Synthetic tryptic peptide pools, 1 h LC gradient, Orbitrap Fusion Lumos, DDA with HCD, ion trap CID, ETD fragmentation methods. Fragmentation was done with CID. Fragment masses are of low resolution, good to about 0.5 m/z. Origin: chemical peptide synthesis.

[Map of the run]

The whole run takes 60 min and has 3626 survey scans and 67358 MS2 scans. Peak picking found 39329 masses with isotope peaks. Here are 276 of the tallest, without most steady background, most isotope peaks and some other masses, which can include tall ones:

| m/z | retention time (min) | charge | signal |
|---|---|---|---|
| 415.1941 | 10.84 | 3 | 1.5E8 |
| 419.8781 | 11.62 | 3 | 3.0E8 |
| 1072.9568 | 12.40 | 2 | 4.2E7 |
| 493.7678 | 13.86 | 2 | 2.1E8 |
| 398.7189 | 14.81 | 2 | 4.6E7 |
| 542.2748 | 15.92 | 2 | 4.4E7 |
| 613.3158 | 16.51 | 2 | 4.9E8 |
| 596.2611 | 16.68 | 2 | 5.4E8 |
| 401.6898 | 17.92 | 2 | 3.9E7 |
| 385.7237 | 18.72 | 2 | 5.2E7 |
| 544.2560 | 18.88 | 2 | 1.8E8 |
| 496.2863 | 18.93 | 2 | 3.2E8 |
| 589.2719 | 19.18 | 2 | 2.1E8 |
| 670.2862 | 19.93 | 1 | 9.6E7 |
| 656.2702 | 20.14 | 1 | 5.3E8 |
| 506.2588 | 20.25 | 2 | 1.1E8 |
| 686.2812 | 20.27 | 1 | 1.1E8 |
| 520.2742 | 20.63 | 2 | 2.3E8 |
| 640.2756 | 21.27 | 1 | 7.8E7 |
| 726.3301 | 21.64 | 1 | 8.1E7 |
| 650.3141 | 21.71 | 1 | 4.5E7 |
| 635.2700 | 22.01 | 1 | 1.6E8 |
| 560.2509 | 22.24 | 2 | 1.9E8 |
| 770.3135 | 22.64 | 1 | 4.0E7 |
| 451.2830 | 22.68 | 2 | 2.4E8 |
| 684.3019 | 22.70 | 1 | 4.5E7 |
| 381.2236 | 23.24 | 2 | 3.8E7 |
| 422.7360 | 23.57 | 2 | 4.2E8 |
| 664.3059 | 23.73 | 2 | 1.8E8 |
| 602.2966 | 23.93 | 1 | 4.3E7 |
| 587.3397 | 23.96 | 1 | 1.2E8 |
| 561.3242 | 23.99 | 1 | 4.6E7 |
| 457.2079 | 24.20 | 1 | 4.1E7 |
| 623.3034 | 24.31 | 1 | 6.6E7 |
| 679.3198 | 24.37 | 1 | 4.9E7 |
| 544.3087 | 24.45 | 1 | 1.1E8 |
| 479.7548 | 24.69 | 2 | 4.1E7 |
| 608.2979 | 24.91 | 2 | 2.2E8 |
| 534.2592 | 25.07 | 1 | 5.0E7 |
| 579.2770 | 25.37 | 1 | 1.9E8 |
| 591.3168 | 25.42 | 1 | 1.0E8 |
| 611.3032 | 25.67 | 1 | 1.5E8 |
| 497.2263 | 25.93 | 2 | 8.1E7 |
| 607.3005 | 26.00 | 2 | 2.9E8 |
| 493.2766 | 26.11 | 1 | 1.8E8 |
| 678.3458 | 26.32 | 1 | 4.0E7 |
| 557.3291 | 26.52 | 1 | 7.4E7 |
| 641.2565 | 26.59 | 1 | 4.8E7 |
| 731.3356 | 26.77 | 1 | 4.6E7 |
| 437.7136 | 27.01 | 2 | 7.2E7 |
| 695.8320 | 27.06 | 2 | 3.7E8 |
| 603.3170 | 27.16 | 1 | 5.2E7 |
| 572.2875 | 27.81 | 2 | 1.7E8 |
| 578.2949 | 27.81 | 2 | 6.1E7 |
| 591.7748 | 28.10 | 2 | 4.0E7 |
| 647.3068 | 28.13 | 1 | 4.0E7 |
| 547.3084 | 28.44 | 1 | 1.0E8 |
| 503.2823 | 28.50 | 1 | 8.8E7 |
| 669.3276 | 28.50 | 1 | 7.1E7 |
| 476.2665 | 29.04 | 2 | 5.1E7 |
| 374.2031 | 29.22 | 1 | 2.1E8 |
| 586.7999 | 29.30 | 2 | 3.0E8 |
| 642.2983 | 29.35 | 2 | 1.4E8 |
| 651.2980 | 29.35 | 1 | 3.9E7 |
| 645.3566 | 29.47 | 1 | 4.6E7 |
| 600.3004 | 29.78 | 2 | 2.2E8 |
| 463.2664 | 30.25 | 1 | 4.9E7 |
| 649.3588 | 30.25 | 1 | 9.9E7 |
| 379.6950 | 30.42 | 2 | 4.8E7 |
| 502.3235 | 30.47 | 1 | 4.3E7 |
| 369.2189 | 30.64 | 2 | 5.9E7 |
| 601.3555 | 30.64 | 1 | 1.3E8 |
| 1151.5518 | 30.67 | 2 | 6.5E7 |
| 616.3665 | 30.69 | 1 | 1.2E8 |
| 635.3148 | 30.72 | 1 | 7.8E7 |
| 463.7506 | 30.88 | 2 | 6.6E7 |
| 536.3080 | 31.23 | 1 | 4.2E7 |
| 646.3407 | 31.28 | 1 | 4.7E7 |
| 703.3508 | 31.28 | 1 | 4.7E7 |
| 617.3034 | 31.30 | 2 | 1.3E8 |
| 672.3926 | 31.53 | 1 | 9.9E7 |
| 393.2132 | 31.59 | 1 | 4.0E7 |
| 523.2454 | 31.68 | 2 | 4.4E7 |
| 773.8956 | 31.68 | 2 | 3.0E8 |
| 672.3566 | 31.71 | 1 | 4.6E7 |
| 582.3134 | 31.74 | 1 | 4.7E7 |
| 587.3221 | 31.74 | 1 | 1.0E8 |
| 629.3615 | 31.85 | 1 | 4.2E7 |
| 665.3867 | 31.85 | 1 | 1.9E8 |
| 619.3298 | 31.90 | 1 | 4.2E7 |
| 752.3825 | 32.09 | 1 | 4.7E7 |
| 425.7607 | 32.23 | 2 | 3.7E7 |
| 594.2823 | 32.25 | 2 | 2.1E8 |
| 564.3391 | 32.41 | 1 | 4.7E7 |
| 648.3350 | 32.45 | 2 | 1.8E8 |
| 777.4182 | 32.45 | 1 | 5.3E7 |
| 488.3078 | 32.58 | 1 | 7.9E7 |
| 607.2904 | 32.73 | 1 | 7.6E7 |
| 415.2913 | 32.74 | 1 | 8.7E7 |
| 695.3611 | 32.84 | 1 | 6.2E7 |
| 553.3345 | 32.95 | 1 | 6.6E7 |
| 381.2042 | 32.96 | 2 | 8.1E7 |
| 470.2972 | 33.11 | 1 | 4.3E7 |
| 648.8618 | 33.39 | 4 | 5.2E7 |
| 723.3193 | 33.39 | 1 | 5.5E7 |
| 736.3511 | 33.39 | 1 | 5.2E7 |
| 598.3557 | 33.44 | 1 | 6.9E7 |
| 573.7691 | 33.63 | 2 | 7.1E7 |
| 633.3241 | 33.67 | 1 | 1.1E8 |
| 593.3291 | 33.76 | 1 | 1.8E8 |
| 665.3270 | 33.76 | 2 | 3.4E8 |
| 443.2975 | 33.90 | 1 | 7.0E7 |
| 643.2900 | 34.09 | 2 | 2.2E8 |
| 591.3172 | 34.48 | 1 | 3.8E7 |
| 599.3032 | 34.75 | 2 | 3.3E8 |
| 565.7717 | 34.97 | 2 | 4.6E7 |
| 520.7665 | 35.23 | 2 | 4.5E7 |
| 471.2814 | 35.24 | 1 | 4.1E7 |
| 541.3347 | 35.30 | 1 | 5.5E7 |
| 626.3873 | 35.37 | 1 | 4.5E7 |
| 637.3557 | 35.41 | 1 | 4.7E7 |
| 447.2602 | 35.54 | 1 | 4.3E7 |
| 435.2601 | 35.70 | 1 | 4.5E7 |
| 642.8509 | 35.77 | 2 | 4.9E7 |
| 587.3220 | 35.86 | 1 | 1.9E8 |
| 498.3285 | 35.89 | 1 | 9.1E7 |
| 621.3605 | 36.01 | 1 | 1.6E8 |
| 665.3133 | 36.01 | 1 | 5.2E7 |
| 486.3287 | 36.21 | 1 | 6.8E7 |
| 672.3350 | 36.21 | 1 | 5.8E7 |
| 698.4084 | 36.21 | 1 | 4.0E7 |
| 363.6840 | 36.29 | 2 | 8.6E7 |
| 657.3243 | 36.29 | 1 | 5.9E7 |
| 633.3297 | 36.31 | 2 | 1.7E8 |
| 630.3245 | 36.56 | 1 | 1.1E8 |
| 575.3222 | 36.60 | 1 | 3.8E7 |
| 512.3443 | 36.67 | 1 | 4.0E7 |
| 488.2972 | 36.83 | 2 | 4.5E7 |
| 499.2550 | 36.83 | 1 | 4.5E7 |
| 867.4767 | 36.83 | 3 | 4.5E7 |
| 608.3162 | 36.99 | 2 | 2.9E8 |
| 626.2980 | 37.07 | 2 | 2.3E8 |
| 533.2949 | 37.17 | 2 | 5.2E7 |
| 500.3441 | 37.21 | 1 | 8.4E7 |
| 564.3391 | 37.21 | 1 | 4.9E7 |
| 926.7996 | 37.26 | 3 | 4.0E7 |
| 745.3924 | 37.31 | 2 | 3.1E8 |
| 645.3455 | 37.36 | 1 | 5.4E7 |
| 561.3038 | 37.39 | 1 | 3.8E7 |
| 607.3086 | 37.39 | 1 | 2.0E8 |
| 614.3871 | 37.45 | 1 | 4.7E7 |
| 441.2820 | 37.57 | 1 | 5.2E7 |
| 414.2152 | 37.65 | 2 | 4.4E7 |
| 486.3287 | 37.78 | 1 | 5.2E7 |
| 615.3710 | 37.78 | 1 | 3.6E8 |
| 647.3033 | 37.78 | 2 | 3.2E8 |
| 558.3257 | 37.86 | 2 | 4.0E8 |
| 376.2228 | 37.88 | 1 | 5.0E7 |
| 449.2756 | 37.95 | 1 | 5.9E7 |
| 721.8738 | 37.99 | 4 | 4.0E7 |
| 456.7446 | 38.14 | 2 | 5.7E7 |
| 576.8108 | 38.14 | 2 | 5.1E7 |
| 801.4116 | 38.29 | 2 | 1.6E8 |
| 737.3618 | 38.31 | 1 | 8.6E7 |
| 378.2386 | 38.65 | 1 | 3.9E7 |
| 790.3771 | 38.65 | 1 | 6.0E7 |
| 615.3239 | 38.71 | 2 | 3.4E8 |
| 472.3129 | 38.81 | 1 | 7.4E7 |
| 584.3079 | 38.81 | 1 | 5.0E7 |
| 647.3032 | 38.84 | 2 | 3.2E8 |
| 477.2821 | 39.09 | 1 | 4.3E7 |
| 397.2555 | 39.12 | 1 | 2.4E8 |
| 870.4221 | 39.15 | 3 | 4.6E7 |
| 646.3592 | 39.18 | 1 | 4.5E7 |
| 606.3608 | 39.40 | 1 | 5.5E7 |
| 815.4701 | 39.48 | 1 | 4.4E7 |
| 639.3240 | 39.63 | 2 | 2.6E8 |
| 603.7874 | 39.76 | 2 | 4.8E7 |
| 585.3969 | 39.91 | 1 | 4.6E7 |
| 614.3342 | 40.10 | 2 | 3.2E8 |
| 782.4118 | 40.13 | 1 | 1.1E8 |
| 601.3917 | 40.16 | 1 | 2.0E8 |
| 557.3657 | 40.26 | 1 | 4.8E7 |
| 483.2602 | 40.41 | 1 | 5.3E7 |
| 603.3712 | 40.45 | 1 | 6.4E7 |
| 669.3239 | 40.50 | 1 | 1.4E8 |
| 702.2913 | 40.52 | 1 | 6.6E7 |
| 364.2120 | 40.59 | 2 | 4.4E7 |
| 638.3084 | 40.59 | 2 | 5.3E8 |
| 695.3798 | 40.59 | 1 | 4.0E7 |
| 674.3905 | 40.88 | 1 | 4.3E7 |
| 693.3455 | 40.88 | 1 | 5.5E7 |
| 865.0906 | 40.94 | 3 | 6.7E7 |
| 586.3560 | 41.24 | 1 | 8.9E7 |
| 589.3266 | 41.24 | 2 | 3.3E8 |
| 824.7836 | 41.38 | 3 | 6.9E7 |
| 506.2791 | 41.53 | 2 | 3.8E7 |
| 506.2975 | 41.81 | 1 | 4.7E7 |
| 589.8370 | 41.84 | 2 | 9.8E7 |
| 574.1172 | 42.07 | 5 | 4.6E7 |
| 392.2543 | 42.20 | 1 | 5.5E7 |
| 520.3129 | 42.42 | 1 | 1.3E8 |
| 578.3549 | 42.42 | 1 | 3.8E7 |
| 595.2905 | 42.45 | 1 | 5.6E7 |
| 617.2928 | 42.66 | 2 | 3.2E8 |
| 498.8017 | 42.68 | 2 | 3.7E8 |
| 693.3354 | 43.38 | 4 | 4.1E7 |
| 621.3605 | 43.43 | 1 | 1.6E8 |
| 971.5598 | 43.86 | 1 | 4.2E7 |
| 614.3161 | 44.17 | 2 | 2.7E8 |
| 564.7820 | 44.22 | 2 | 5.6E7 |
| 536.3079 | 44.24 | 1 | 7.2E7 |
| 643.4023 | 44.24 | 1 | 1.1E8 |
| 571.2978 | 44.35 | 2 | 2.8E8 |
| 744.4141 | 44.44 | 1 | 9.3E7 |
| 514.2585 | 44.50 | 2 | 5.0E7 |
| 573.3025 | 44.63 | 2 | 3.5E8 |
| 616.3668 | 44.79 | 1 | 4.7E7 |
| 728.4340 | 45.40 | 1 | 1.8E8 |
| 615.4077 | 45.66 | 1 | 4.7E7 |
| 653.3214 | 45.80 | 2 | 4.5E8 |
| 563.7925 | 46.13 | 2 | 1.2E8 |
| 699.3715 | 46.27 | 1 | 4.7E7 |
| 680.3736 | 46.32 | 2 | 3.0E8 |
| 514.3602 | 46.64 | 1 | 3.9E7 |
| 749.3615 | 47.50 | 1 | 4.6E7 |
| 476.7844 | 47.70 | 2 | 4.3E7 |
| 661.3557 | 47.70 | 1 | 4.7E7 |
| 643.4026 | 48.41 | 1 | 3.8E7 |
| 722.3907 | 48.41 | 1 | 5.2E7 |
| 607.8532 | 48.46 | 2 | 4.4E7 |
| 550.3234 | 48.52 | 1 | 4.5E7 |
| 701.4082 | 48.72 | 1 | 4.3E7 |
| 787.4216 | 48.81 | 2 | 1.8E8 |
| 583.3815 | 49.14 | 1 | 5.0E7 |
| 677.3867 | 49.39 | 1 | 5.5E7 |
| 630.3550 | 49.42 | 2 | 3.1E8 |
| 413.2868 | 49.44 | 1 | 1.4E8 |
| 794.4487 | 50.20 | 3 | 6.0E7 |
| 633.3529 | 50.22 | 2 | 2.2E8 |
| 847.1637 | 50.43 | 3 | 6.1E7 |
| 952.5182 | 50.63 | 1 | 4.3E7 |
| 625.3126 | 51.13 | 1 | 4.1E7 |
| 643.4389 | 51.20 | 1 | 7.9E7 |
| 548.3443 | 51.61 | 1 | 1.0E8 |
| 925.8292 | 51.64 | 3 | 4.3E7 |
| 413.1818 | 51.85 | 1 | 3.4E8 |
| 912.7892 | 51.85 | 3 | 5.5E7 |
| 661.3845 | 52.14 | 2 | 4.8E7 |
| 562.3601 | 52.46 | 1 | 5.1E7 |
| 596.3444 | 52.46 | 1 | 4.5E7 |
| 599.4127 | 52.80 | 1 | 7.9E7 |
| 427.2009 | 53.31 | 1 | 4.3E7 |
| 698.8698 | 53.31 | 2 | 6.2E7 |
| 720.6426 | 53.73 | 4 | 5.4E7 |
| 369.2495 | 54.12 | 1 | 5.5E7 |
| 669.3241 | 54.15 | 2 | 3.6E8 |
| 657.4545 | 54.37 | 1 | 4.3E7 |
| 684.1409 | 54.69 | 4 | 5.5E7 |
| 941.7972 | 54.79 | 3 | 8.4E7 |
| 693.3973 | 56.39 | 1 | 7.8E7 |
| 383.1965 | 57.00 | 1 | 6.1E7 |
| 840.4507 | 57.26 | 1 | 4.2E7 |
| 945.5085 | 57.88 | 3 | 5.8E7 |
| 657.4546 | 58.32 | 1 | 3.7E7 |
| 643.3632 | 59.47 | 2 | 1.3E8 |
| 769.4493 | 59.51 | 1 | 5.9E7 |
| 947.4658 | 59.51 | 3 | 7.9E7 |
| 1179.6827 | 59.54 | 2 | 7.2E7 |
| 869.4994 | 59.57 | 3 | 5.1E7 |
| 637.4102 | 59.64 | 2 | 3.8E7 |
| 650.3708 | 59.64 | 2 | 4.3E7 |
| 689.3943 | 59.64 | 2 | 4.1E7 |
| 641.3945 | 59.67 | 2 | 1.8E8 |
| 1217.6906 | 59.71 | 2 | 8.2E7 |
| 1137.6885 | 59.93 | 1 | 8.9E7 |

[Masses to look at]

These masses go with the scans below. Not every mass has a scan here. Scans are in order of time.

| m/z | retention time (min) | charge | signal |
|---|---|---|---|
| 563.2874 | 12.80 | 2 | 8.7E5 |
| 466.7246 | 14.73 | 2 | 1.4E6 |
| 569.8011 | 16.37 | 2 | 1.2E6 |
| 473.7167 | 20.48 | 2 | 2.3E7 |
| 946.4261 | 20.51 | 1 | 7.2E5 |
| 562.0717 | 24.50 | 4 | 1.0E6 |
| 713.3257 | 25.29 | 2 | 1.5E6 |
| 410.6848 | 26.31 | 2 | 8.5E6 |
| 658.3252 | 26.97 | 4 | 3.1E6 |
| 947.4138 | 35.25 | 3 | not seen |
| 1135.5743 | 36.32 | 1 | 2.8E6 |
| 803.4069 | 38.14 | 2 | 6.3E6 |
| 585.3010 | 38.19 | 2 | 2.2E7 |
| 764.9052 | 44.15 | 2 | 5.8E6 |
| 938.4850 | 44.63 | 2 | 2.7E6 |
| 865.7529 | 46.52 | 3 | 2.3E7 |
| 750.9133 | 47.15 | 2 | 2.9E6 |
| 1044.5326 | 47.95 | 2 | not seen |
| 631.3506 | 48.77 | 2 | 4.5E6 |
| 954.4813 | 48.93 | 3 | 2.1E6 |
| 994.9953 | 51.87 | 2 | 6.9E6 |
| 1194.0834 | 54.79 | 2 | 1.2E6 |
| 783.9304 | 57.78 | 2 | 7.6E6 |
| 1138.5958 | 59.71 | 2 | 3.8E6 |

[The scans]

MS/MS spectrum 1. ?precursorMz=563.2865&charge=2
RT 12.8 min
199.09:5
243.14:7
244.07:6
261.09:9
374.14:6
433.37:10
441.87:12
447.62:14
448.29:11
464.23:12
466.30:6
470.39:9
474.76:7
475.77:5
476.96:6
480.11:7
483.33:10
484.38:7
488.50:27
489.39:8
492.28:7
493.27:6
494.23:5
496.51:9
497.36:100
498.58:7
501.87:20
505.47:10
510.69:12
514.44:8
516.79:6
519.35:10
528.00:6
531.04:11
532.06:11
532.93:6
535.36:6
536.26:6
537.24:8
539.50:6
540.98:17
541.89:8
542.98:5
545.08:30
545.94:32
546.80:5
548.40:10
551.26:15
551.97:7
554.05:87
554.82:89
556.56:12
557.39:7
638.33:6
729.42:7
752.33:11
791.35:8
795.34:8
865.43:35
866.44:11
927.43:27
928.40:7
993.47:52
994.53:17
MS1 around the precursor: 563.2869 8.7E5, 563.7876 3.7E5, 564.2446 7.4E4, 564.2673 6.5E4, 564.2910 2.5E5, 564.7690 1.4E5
Best candidate: VVSAHGSNLQN
Estimated probability: 0.99
Peak identities:
y2: 261.09
y3: 374.14
y9: 927.43
y9++: 464.23
b2: 199.09
b5: 494.23
b6: 551.26
b7: 638.33
b8: 752.33
b9: 865.43
b9++: 433.37
b10: 993.47
b10++: 497.36
y2-H2O: 243.14
a5: 466.30
prec-H2O++: 554.05
b9 M+1: 866.44
y9 M+1: 928.40
b10 M+1: 994.53

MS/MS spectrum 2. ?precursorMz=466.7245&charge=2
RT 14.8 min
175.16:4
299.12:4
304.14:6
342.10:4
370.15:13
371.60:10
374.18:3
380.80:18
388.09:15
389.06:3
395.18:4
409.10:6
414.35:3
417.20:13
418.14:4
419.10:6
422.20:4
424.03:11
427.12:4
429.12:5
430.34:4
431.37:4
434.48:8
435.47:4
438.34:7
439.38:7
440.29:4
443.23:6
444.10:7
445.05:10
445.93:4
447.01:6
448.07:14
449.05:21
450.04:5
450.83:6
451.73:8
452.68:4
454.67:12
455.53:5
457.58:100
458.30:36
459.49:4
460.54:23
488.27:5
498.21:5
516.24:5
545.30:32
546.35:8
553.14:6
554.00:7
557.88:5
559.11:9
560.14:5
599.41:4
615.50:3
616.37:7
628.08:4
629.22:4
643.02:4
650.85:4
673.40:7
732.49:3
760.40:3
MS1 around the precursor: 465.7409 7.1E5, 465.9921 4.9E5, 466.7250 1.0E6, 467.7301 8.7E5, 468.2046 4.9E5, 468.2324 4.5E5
Best candidate: GDSGAGALER
Estimated probability: 0.99
Peak identities:
y1: 175.16
y2: 304.14
y3: 417.20
y4: 488.27
y5: 545.30
y6: 616.37
y7: 673.40
y8: 760.40
y8++: 380.80
b5: 388.09
b6: 445.05
b7: 516.24
b4-H2O: 299.12
b5-H2O: 370.15
b6-H2O: 427.12
b7-H2O: 498.21
prec-H2O++: 457.58
b5 M+1: 389.06
y3 M+1: 418.14
b6 M+1: 445.93
y5 M+1: 546.35

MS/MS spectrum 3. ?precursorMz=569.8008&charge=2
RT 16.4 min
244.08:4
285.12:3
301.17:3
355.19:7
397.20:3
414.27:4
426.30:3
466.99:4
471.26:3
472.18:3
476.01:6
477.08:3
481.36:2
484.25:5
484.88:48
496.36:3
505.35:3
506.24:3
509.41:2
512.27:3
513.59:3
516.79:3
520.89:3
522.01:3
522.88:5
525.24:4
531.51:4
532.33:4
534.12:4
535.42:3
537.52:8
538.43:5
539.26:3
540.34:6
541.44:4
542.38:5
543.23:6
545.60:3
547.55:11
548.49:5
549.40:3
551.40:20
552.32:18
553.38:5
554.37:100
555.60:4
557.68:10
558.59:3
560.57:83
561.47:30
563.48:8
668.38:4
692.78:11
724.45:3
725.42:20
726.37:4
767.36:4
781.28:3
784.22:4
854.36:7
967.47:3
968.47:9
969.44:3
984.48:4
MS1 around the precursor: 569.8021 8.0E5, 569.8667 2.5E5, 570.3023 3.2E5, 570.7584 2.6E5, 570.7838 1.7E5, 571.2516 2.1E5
Best candidate: no confident match

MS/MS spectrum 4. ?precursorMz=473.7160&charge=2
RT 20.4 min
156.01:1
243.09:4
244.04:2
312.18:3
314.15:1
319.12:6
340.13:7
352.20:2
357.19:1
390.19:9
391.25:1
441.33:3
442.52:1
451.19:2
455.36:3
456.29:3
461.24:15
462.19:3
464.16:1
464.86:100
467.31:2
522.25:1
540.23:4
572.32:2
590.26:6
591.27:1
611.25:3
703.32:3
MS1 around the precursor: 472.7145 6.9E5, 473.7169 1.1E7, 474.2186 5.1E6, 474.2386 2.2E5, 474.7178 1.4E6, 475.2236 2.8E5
Best candidate: QDLEAAYH
Estimated probability: 0.99
Peak identities:
y2: 319.12
y3: 390.19
y4: 461.24
y5: 590.26
y6: 703.32
y6++: 352.20
b3: 357.19
b3-NH3: 340.13
b5-NH3: 540.23
b6-NH3: 611.25
prec-H2O++: 464.86
y3 M+1: 391.25
y4 M+1: 462.19
y5 M+1: 591.27

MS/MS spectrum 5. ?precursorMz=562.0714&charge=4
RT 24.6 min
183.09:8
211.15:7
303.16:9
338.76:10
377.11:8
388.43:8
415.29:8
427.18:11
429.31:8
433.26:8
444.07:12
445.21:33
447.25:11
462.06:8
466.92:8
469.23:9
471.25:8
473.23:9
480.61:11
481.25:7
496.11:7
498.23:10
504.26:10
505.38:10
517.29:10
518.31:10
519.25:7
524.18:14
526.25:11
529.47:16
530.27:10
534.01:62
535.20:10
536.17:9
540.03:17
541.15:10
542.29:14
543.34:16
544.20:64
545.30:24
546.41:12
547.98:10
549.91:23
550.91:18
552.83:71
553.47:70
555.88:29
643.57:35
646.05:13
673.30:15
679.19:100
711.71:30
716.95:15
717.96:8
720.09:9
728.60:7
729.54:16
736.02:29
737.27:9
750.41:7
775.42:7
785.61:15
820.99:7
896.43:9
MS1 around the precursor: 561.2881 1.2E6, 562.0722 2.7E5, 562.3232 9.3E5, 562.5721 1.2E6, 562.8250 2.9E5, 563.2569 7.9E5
Best candidate: IPVASHAVGQPVSTGGQTLVAKK
Estimated probability: 0.99
Peak identities:
y4: 445.21
y13++: 643.57
y13+++: 429.31
y15++: 736.02
y16+++: 524.18
y17++: 820.99
y21+++: 679.19
b2: 211.15
b6++: 303.16
b7++: 338.76
b8: 775.42
b8++: 388.43
b11++: 529.47
a2: 183.09

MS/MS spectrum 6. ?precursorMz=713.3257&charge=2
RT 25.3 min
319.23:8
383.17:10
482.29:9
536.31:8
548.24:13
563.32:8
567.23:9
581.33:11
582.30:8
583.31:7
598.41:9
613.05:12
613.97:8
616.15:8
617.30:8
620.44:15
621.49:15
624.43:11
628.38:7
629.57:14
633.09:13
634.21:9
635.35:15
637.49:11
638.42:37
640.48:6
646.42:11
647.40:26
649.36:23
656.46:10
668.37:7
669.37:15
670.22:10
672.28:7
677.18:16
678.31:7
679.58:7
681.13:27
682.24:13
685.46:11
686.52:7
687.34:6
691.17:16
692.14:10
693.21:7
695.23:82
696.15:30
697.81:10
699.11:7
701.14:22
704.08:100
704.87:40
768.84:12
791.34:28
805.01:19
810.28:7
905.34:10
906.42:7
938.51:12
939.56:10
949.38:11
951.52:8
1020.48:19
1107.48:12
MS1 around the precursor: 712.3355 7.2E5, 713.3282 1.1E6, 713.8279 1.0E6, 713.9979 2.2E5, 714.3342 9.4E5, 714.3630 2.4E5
Best candidate: GPNQSHGIGTASWN
Estimated probability: 0.99
Peak identities:
y2: 319.23
y6: 635.35
b6: 621.49
b8: 791.34
b10: 949.38
b11: 1020.48
b12: 1107.48
y6-H2O: 617.30
b13-H2O++: 638.42
prec-H2O++: 704.08

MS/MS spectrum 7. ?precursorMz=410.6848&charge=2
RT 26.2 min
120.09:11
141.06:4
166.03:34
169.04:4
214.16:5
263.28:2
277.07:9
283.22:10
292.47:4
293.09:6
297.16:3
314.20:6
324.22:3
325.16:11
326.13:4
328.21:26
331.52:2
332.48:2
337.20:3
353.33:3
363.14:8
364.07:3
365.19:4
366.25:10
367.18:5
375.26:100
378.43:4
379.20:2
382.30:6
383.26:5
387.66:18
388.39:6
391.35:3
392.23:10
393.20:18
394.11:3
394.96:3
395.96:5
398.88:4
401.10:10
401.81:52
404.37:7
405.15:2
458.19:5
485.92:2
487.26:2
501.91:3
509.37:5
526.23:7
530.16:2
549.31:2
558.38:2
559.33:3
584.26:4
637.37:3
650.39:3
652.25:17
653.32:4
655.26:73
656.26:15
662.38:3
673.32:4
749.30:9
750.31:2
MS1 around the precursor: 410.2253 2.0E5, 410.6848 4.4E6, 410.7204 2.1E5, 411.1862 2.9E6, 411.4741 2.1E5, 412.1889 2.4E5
Best candidate: APGHYEF
Estimated probability: 0.99
Peak identities:
y1: 166.03
y3: 458.19
y5: 652.25
y6: 749.30
y6++: 375.26
b2: 169.04
b4: 363.14
b5: 526.23
b6: 655.26
b6++: 328.21
y2-H2O: 277.07
y6-H2O++: 366.25
a2: 141.06
prec-H2O++: 401.81
immonium F: 120.09
b4 M+1: 364.07
y5 M+1: 653.32
b6 M+1: 656.26
y6 M+1: 750.31

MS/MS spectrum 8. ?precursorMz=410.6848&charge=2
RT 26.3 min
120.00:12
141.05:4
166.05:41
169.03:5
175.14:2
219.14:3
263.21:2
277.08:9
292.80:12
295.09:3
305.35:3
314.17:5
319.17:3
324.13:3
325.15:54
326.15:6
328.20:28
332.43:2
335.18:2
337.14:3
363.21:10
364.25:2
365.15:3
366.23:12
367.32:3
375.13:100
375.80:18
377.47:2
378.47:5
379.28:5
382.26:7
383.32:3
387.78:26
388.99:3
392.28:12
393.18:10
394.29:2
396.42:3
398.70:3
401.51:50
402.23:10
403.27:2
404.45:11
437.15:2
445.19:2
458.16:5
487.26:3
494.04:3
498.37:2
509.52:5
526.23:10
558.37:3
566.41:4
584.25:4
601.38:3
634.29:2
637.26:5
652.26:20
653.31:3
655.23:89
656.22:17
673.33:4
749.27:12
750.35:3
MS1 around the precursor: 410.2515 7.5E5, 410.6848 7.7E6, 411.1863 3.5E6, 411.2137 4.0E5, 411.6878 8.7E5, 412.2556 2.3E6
Same precursor as scan 7 and at about the same time. Shared peaks include that scan's b5, b6, b6++, y1, y3, y5, y6 and y6++.
Best candidate: APGHYEF
Estimated probability: 0.99
Peak identities:
y1: 166.05
y2: 295.09
y3: 458.16
y5: 652.26
y6: 749.27
y6++: 375.13
b2: 169.03
b4: 363.21
b5: 526.23
b6: 655.23
b6++: 328.20
y2-H2O: 277.08
y5-H2O: 634.29
y6-H2O++: 366.23
b6-H2O: 637.26
a2: 141.05
a4: 335.18
prec-H2O++: 401.51
immonium F: 120.00
b4 M+1: 364.25
y5 M+1: 653.31
b6 M+1: 656.22
y6 M+1: 750.35

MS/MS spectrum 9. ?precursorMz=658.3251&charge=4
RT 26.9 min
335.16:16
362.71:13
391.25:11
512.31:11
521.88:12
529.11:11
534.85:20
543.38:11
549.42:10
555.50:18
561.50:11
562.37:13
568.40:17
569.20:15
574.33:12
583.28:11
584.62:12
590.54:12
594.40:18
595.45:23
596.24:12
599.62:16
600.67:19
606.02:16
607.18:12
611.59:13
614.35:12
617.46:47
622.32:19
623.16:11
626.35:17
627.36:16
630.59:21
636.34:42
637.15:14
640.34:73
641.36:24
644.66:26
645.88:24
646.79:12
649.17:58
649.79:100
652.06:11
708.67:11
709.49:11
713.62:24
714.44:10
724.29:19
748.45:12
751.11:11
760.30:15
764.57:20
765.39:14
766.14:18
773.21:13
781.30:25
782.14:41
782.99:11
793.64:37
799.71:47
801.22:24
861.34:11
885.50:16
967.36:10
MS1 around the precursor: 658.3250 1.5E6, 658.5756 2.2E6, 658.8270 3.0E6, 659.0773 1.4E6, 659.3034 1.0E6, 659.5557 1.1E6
Best candidate: FSQKGSLISHQLVHTGEGPYEC[Carbamidomethyl]R
Estimated probability: 0.99
Peak identities:
y2: 335.16
y5: 724.29
y6: 781.30
y8: 967.36
y15++: 885.50
y21+++: 799.71
b7: 748.45
b10++: 543.38
b13++: 713.62
b14++: 782.14
b17+++: 617.46
b18+++: 636.34
b8 or b16++: 861.34

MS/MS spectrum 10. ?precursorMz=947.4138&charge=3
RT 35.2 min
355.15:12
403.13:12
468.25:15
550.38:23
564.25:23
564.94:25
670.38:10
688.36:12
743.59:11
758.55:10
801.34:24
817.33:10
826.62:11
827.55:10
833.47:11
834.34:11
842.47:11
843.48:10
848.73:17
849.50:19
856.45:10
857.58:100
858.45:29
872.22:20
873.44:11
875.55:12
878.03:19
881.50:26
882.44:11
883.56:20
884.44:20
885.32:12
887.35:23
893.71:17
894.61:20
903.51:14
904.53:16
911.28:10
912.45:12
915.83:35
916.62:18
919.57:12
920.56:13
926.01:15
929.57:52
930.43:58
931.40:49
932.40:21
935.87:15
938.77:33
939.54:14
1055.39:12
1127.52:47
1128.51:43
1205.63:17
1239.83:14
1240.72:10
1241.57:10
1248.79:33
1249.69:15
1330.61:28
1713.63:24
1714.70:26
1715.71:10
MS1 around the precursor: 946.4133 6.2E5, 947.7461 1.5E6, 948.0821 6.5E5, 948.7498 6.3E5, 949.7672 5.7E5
Best candidate: LPHSEGYM[Oxidation]PVPNFNSVDQHENSYY
Estimated probability: 0.90
Peak identities:
y8: 1055.39
y10: 1241.57
y14: 1713.63
y14++: 857.58
b5: 564.25
b10: 1127.52
b13++: 743.59
b16++: 893.71
b22++: 1248.79
b23+++: 887.35
b16-H2O++: 884.44
y14 M+1: 1714.70

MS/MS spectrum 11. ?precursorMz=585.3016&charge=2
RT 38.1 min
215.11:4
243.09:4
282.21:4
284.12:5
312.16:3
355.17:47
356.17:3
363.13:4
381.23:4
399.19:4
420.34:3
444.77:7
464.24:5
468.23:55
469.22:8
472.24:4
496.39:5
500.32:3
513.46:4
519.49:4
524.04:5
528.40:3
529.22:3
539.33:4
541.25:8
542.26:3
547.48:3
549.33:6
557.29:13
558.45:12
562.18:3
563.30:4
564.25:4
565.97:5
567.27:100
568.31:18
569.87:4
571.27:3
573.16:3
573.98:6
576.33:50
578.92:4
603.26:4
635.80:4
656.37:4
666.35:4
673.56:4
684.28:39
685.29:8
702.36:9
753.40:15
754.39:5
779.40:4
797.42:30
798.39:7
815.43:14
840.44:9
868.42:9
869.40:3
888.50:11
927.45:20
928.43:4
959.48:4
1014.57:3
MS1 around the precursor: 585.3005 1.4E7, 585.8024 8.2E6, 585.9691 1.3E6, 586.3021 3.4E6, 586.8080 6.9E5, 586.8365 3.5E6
Best candidate: ELSSWVLAQH
Estimated probability: 0.99
Peak identities:
y2: 284.12
y3: 355.17
y4: 468.23
y5: 567.27
y6: 753.40
y7: 840.44
y8: 927.45
y8++: 464.24
b2: 243.09
b5: 603.26
b6: 702.36
b7: 815.43
b9: 1014.57
y5-H2O: 549.33
b3-H2O: 312.16
b4-H2O: 399.19
b6-H2O: 684.28
b7-H2O: 797.42
b8-H2O: 868.42
a2: 215.11
prec-H2O++: 576.33
y3 M+1: 356.17
y4 M+1: 469.22
y5 M+1: 568.31
b6-H2O M+1: 685.29
y6 M+1: 754.39
b7-H2O M+1: 798.39
b8-H2O M+1: 869.40
y8 M+1: 928.43

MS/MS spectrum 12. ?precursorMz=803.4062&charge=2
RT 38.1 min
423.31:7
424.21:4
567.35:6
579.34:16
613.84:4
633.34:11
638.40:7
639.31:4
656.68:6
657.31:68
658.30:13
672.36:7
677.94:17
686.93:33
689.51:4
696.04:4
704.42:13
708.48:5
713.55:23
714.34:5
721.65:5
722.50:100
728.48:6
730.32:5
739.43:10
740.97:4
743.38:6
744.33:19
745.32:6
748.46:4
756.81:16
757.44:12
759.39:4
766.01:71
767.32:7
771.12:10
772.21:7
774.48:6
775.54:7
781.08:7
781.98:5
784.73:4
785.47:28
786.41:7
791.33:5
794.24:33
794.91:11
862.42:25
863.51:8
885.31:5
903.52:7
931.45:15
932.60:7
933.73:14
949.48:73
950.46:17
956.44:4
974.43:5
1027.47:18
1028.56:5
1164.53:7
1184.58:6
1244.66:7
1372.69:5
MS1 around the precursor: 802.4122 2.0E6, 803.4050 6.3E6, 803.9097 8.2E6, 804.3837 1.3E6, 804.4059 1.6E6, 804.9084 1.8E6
Best candidate: GASLLHPWSPPTQASG
Estimated probability: 0.99
Peak identities:
y7: 657.31
y8: 744.33
y10: 1027.47
y11: 1164.53
y13++: 696.04
y14++: 739.43
b6: 579.34
b8: 862.42
b9: 949.48
b12: 1244.66
b14++: 722.50
b9-H2O: 931.45
b13-H2O++: 677.94
b13++ or y13-H2O++: 686.93
b15++ or y15-H2O++: 766.01
prec-H2O++: 794.24
y8 M+1: 745.32
b8 M+1: 863.51
b9-H2O M+1: 932.60
b9 M+1: 950.46

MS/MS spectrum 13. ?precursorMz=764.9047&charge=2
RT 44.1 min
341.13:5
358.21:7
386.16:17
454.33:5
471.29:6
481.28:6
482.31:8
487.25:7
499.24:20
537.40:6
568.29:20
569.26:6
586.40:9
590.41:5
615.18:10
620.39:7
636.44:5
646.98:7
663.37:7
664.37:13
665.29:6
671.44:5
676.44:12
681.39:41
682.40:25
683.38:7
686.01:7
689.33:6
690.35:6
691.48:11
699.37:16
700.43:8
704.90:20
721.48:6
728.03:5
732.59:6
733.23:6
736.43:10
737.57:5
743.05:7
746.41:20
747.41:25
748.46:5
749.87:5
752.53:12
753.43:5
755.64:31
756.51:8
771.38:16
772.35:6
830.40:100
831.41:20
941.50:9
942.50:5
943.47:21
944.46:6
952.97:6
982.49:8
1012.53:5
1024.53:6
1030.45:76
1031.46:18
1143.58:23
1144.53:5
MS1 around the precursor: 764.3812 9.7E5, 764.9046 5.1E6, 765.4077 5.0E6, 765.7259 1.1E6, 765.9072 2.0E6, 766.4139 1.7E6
Best candidate: SANLISIPIYHATE
Estimated probability: 0.99
Peak identities:
y6: 733.23
y7: 830.40
y8: 943.47
y9: 1030.45
y10: 1143.58
y13++: 721.48
b4: 386.16
b5: 499.24
b6: 586.40
b7: 699.37
b13++: 691.48
y9-H2O: 1012.53
b5-H2O: 481.28
b5-NH3: 482.31
b6-H2O: 568.29
b7-H2O: 681.39
a4: 358.21
a5: 471.29
prec-H2O++: 755.64
b7 M+1: 700.43
y7 M+1: 831.41
y8 M+1: 944.46
y9 M+1: 1031.46
y10 M+1: 1144.53

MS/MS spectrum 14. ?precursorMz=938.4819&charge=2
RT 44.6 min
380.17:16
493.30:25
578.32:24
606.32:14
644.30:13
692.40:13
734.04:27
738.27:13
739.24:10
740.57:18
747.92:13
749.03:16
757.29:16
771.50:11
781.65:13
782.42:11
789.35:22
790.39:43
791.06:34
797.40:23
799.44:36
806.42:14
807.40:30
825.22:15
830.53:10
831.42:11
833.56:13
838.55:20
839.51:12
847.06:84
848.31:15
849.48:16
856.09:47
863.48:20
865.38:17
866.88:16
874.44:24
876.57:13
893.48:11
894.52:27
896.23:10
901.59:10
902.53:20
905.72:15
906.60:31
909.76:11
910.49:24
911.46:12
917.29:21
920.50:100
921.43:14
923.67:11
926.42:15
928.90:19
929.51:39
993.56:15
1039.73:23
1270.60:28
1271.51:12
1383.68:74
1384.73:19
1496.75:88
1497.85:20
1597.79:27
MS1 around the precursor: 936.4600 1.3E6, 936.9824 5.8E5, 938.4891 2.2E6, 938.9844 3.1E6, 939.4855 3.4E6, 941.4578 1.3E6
Best candidate: VVSAHGSNLQNYILTLM[Oxidation]
Estimated probability: 0.99
Peak identities:
y3: 380.17
y4: 493.30
y5: 606.32
b10: 993.56
b12: 1270.60
b13: 1383.68
b14: 1496.75
b14++: 749.03
b15: 1597.79
b15++: 799.44
b16++: 856.09
b9-NH3: 848.31
b9 or y7-H2O: 865.38
prec-H2O++: 929.51
b12 M+1: 1271.51
b13 M+1: 1384.73
b14 M+1: 1497.85

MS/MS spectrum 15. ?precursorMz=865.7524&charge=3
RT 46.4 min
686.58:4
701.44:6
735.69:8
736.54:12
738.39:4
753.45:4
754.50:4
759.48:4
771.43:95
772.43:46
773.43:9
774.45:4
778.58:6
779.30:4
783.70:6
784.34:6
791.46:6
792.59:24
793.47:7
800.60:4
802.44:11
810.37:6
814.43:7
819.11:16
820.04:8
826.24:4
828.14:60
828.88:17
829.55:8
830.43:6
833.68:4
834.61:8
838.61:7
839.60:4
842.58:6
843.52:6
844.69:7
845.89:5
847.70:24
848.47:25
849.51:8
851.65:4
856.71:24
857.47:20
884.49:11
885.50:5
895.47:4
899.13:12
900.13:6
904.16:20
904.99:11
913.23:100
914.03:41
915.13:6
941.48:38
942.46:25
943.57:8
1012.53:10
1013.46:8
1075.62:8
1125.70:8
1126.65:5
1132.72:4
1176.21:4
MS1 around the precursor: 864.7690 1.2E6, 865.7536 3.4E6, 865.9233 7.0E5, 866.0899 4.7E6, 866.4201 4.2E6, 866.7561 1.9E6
Best candidate: SPDGNHSSDPTEFVLAGLPNLNSAR
Estimated probability: 0.90
Peak identities:
y7: 771.43
y8: 884.49
y9: 941.48
y10: 1012.53
y11: 1125.70
b14++: 735.69
b16++: 828.14
b17++: 856.71
b18++: 913.23
b16-H2O++: 819.11
b18-H2O++: 904.16
b15++ or y15-H2O++: 792.59
y7 M+1: 772.43
y8 M+1: 885.50
y9 M+1: 942.46
y10 M+1: 1013.46
y11 M+1: 1126.65

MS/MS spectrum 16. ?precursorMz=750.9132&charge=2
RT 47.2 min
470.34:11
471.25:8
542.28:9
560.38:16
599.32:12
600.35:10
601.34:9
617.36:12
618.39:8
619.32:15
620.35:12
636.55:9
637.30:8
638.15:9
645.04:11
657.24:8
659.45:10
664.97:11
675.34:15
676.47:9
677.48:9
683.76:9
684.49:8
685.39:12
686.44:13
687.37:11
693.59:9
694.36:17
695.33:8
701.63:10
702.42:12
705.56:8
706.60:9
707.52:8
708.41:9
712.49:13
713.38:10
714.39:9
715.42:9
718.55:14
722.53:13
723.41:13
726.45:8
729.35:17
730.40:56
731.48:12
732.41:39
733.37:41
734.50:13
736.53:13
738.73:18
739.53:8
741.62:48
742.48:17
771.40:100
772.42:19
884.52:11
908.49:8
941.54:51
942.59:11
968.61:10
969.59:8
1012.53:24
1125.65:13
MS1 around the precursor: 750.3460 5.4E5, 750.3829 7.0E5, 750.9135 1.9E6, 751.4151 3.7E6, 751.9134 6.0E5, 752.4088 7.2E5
Against scan 15, this peptide measures about 1094.42 Da lighter. Shared peaks include scan 15's y7, y8, y9, y10 and y11.
Best candidate: EFVLAGLPNLNSAR
Estimated probability: 0.99
Peak identities:
y7: 771.40
y8: 884.52
y9: 941.54
y10: 1012.53
y11: 1125.65
y13++: 686.44
b6: 617.36
b7: 730.40
b6-H2O: 599.32
b5-H2O or y5-H2O: 542.28
y5 or b5: 560.38
prec-H2O++: 741.62
b7 M+1: 731.48
y7 M+1: 772.42
y9 M+1: 942.59

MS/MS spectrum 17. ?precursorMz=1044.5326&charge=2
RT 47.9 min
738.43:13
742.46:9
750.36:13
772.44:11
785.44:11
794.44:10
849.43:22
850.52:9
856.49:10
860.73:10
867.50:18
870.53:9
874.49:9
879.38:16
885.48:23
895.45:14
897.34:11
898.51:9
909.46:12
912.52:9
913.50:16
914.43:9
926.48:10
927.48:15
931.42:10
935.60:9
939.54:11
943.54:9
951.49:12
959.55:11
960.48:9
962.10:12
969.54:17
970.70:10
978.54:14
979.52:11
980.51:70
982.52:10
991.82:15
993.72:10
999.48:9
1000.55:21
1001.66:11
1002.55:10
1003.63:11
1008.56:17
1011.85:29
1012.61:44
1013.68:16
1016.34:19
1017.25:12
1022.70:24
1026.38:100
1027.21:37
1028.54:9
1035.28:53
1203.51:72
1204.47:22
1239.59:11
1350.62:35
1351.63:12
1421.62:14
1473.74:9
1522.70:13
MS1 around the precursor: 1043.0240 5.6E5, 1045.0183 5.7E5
Best candidate: LPILETAFPAGEPHPSPLDS
Estimated probability: 0.99
Peak identities:
y8: 849.43
y9: 978.54
y12: 1203.51
y13: 1350.62
y14: 1421.62
y15: 1522.70
y18++: 939.54
b7: 738.43
b8: 885.48
b9: 982.52
b12: 1239.59
b14: 1473.74
b8-H2O: 867.50
y8 M+1: 850.52
y12 M+1: 1204.47
y13 M+1: 1351.63

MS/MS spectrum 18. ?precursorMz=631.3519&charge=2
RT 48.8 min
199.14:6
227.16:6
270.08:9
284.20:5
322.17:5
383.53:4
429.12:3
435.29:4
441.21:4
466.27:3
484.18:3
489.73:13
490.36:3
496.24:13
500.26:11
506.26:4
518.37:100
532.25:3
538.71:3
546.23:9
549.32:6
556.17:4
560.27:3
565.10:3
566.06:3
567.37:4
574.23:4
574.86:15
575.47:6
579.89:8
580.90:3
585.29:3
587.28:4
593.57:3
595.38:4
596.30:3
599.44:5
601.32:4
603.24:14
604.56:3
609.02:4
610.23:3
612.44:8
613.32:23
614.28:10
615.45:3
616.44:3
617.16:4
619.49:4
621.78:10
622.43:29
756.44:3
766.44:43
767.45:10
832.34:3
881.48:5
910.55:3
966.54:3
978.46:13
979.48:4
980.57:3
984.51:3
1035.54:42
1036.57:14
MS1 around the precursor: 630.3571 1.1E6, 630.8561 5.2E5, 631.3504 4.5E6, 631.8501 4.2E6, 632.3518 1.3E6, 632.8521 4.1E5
Best candidate: LLGPDPYALFR
Estimated probability: 0.99
Peak identities:
y2: 322.17
y3: 435.29
y4: 506.26
y6: 766.44
y7: 881.48
y7++: 441.21
y8: 978.46
y8++: 489.73
y9: 1035.54
y9++: 518.37
y10++: 574.86
b2: 227.16
b3: 284.20
b5: 496.24
b7: 756.44
a2: 199.14
prec-H2O++: 622.43
y6 M+1: 767.45
y8 M+1: 979.48
y9 M+1: 1036.57

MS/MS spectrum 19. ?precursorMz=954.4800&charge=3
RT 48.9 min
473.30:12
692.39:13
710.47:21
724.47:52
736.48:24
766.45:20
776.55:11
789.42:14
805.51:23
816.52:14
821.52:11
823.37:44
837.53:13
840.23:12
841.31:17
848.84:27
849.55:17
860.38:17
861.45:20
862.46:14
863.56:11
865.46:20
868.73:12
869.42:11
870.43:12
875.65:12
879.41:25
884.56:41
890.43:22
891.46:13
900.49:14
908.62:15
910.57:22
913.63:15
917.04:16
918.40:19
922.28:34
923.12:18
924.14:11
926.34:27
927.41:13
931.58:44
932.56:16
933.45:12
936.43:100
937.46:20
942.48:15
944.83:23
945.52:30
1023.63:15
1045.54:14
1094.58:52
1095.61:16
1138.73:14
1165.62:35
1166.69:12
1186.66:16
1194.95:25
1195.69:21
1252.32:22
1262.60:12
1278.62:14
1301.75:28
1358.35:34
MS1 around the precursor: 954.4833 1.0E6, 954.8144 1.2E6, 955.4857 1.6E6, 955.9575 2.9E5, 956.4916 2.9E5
Best candidate: GKIC[Carbamidomethyl]M[Oxidation]IVNISQC[Carbamidomethyl]YLAYDETLNVLK
Estimated probability: 0.99
Peak identities:
y4: 473.30
y7: 816.52
y8: 931.58
y9: 1094.58
y10: 1165.62
y11: 1278.62
y14++: 865.46
b9: 1045.54
b14++: 848.84
b15++: 884.56
b17++: 1023.63
b19++: 1138.73
b21++: 1252.32
b22++: 1301.75
b23++: 1358.35
y9 M+1: 1095.61
y10 M+1: 1166.69

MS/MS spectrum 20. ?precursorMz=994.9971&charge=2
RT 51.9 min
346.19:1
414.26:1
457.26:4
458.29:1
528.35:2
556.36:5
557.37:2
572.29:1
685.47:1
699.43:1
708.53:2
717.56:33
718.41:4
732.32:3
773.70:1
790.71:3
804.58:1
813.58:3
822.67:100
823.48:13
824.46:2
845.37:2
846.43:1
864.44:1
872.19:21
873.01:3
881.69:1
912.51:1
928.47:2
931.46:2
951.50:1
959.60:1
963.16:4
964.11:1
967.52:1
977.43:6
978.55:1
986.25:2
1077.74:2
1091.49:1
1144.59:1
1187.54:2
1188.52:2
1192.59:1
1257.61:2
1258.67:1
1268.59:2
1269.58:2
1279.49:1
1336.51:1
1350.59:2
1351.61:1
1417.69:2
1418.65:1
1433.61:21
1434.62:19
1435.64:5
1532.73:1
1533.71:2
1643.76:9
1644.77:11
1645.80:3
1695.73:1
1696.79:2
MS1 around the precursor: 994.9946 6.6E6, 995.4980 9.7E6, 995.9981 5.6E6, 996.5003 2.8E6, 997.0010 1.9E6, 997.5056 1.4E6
Best candidate: VFVPLPGSTVM[Oxidation]LC[Carbamidomethyl]DYKF
Estimated probability: 0.99
Peak identities:
y3: 457.26
y4: 572.29
y5: 732.32
y12: 1433.61
y12++: 717.56
y14: 1643.76
y14++: 822.67
y15++: 872.19
b5: 556.36
y14-H2O++: 813.58
y3 M+1: 458.29
b5 M+1: 557.37
y12 M+1: 1434.62
y14 M+1: 1644.77

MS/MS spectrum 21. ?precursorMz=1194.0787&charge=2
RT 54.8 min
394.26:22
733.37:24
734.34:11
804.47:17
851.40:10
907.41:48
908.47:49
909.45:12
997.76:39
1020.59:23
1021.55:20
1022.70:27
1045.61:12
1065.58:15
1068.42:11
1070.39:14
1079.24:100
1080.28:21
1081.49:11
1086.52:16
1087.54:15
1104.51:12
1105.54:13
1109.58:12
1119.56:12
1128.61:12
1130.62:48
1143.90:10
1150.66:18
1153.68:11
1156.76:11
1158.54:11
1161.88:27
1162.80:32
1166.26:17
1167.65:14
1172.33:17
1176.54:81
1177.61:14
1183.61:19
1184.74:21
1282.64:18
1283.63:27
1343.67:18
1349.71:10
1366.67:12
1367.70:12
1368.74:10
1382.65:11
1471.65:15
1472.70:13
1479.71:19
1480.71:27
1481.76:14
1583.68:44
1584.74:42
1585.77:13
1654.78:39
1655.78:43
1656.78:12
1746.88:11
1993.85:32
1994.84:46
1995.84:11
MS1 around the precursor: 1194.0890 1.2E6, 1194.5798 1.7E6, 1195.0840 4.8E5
Best candidate: DDIIALYPQLM[Oxidation]HLDPEIYPD
Estimated probability: 0.80
Runners-up: something else (prob. 0.20)
Peak identities:
y3: 394.26
y6: 733.37
y13: 1583.68
y14: 1746.88
y17++: 1022.70
b7: 804.47
b14: 1654.78
b17: 1993.85
b17++: 997.76
y18++ or b18++: 1079.24
y6 M+1: 734.34
y13 M+1: 1584.74
b14 M+1: 1655.78
b17 M+1: 1994.84

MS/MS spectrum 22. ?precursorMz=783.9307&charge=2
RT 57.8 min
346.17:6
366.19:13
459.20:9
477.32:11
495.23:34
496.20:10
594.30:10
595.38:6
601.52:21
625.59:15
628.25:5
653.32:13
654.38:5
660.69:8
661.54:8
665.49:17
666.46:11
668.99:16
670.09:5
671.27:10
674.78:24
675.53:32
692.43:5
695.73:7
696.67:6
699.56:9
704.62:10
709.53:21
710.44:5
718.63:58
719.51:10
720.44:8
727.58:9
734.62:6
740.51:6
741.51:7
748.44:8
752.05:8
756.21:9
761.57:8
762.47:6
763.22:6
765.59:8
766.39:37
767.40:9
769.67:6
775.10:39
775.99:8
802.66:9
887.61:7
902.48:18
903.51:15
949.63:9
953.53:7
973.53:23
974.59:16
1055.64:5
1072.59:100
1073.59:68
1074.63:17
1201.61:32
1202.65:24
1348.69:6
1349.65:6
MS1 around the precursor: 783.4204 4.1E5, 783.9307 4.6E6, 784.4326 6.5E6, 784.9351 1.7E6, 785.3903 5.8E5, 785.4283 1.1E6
Best candidate: GLLTFRDVAVEFSL
Estimated probability: 0.90
Peak identities:
y3: 366.19
y4: 495.23
y5: 594.30
b8: 902.48
b9: 973.53
b10: 1072.59
b11: 1201.61
b11++: 601.52
b12: 1348.69
b13++: 718.63
y4-H2O: 477.32
b6-NH3: 671.27
b10-NH3: 1055.64
prec-H2O++: 775.10
y4 M+1: 496.20
b9 M+1: 974.59
b10 M+1: 1073.59
b11 M+1: 1202.65
b12 M+1: 1349.65

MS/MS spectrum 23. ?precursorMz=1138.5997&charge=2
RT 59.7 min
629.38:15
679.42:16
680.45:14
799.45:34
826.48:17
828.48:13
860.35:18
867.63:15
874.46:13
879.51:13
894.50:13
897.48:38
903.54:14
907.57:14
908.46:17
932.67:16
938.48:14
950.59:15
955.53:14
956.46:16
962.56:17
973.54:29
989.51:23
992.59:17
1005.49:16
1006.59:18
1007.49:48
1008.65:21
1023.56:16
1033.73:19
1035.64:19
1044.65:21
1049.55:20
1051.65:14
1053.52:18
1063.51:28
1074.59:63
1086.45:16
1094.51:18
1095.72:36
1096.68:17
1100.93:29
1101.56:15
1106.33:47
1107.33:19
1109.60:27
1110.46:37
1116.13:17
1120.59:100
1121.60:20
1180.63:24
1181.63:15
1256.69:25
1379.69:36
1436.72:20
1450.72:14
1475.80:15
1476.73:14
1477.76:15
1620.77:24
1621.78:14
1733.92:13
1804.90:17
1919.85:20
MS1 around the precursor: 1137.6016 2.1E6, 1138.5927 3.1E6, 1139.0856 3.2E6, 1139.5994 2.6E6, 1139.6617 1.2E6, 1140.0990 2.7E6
Best candidate: HADFLELAPDEVVALLADPALG
Estimated probability: 0.99
Peak identities:
y14: 1379.69
y15: 1450.72
b7: 826.48
b8: 897.48
b10: 1109.60
b13: 1436.72
b15: 1620.77
b16: 1733.92
b16++: 867.63
b17: 1804.90
b18: 1919.85
b20++: 1044.65
b8-H2O: 879.51
b15 M+1: 1621.78

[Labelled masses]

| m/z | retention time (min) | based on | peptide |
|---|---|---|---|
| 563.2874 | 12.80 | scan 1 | VVSAHGSNLQN |
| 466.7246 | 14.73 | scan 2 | GDSGAGALER |
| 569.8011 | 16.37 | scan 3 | unknown |
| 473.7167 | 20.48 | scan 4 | QDLEAAYH |
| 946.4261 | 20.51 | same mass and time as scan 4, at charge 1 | QDLEAAYH |
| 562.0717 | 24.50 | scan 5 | IPVASHAVGQPVSTGGQTLVAKK |
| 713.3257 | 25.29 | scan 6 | GPNQSHGIGTASWN |
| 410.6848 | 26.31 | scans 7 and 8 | APGHYEF |
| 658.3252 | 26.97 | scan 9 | FSQKGSLISHQLVHTGEGPYEC[Carbamidomethyl]R |
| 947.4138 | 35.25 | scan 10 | LPHSEGYM[Oxidation]PVPNFNSVDQHENSYY |
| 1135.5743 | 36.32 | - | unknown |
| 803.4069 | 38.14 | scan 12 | GASLLHPWSPPTQASG |
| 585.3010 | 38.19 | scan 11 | ELSSWVLAQH |
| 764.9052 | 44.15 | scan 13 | SANLISIPIYHATE |
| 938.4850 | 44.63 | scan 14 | VVSAHGSNLQNYILTLM[Oxidation] |
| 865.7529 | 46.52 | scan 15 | SPDGNHSSDPTEFVLAGLPNLNSAR |
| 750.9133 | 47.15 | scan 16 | EFVLAGLPNLNSAR |
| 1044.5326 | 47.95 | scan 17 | LPILETAFPAGEPHPSPLDS |
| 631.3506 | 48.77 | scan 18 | LLGPDPYALFR |
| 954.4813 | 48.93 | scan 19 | GKIC[Carbamidomethyl]M[Oxidation]IVNISQC[Carbamidomethyl]YLAYDETLNVLK |
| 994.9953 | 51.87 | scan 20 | VFVPLPGSTVM[Oxidation]LC[Carbamidomethyl]DYKF |
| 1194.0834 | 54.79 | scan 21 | DDIIALYPQLM[Oxidation]HLDPEIYPD (uncertain) |
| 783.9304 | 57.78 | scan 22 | GLLTFRDVAVEFSL |
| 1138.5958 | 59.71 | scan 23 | HADFLELAPDEVVALLADPALG |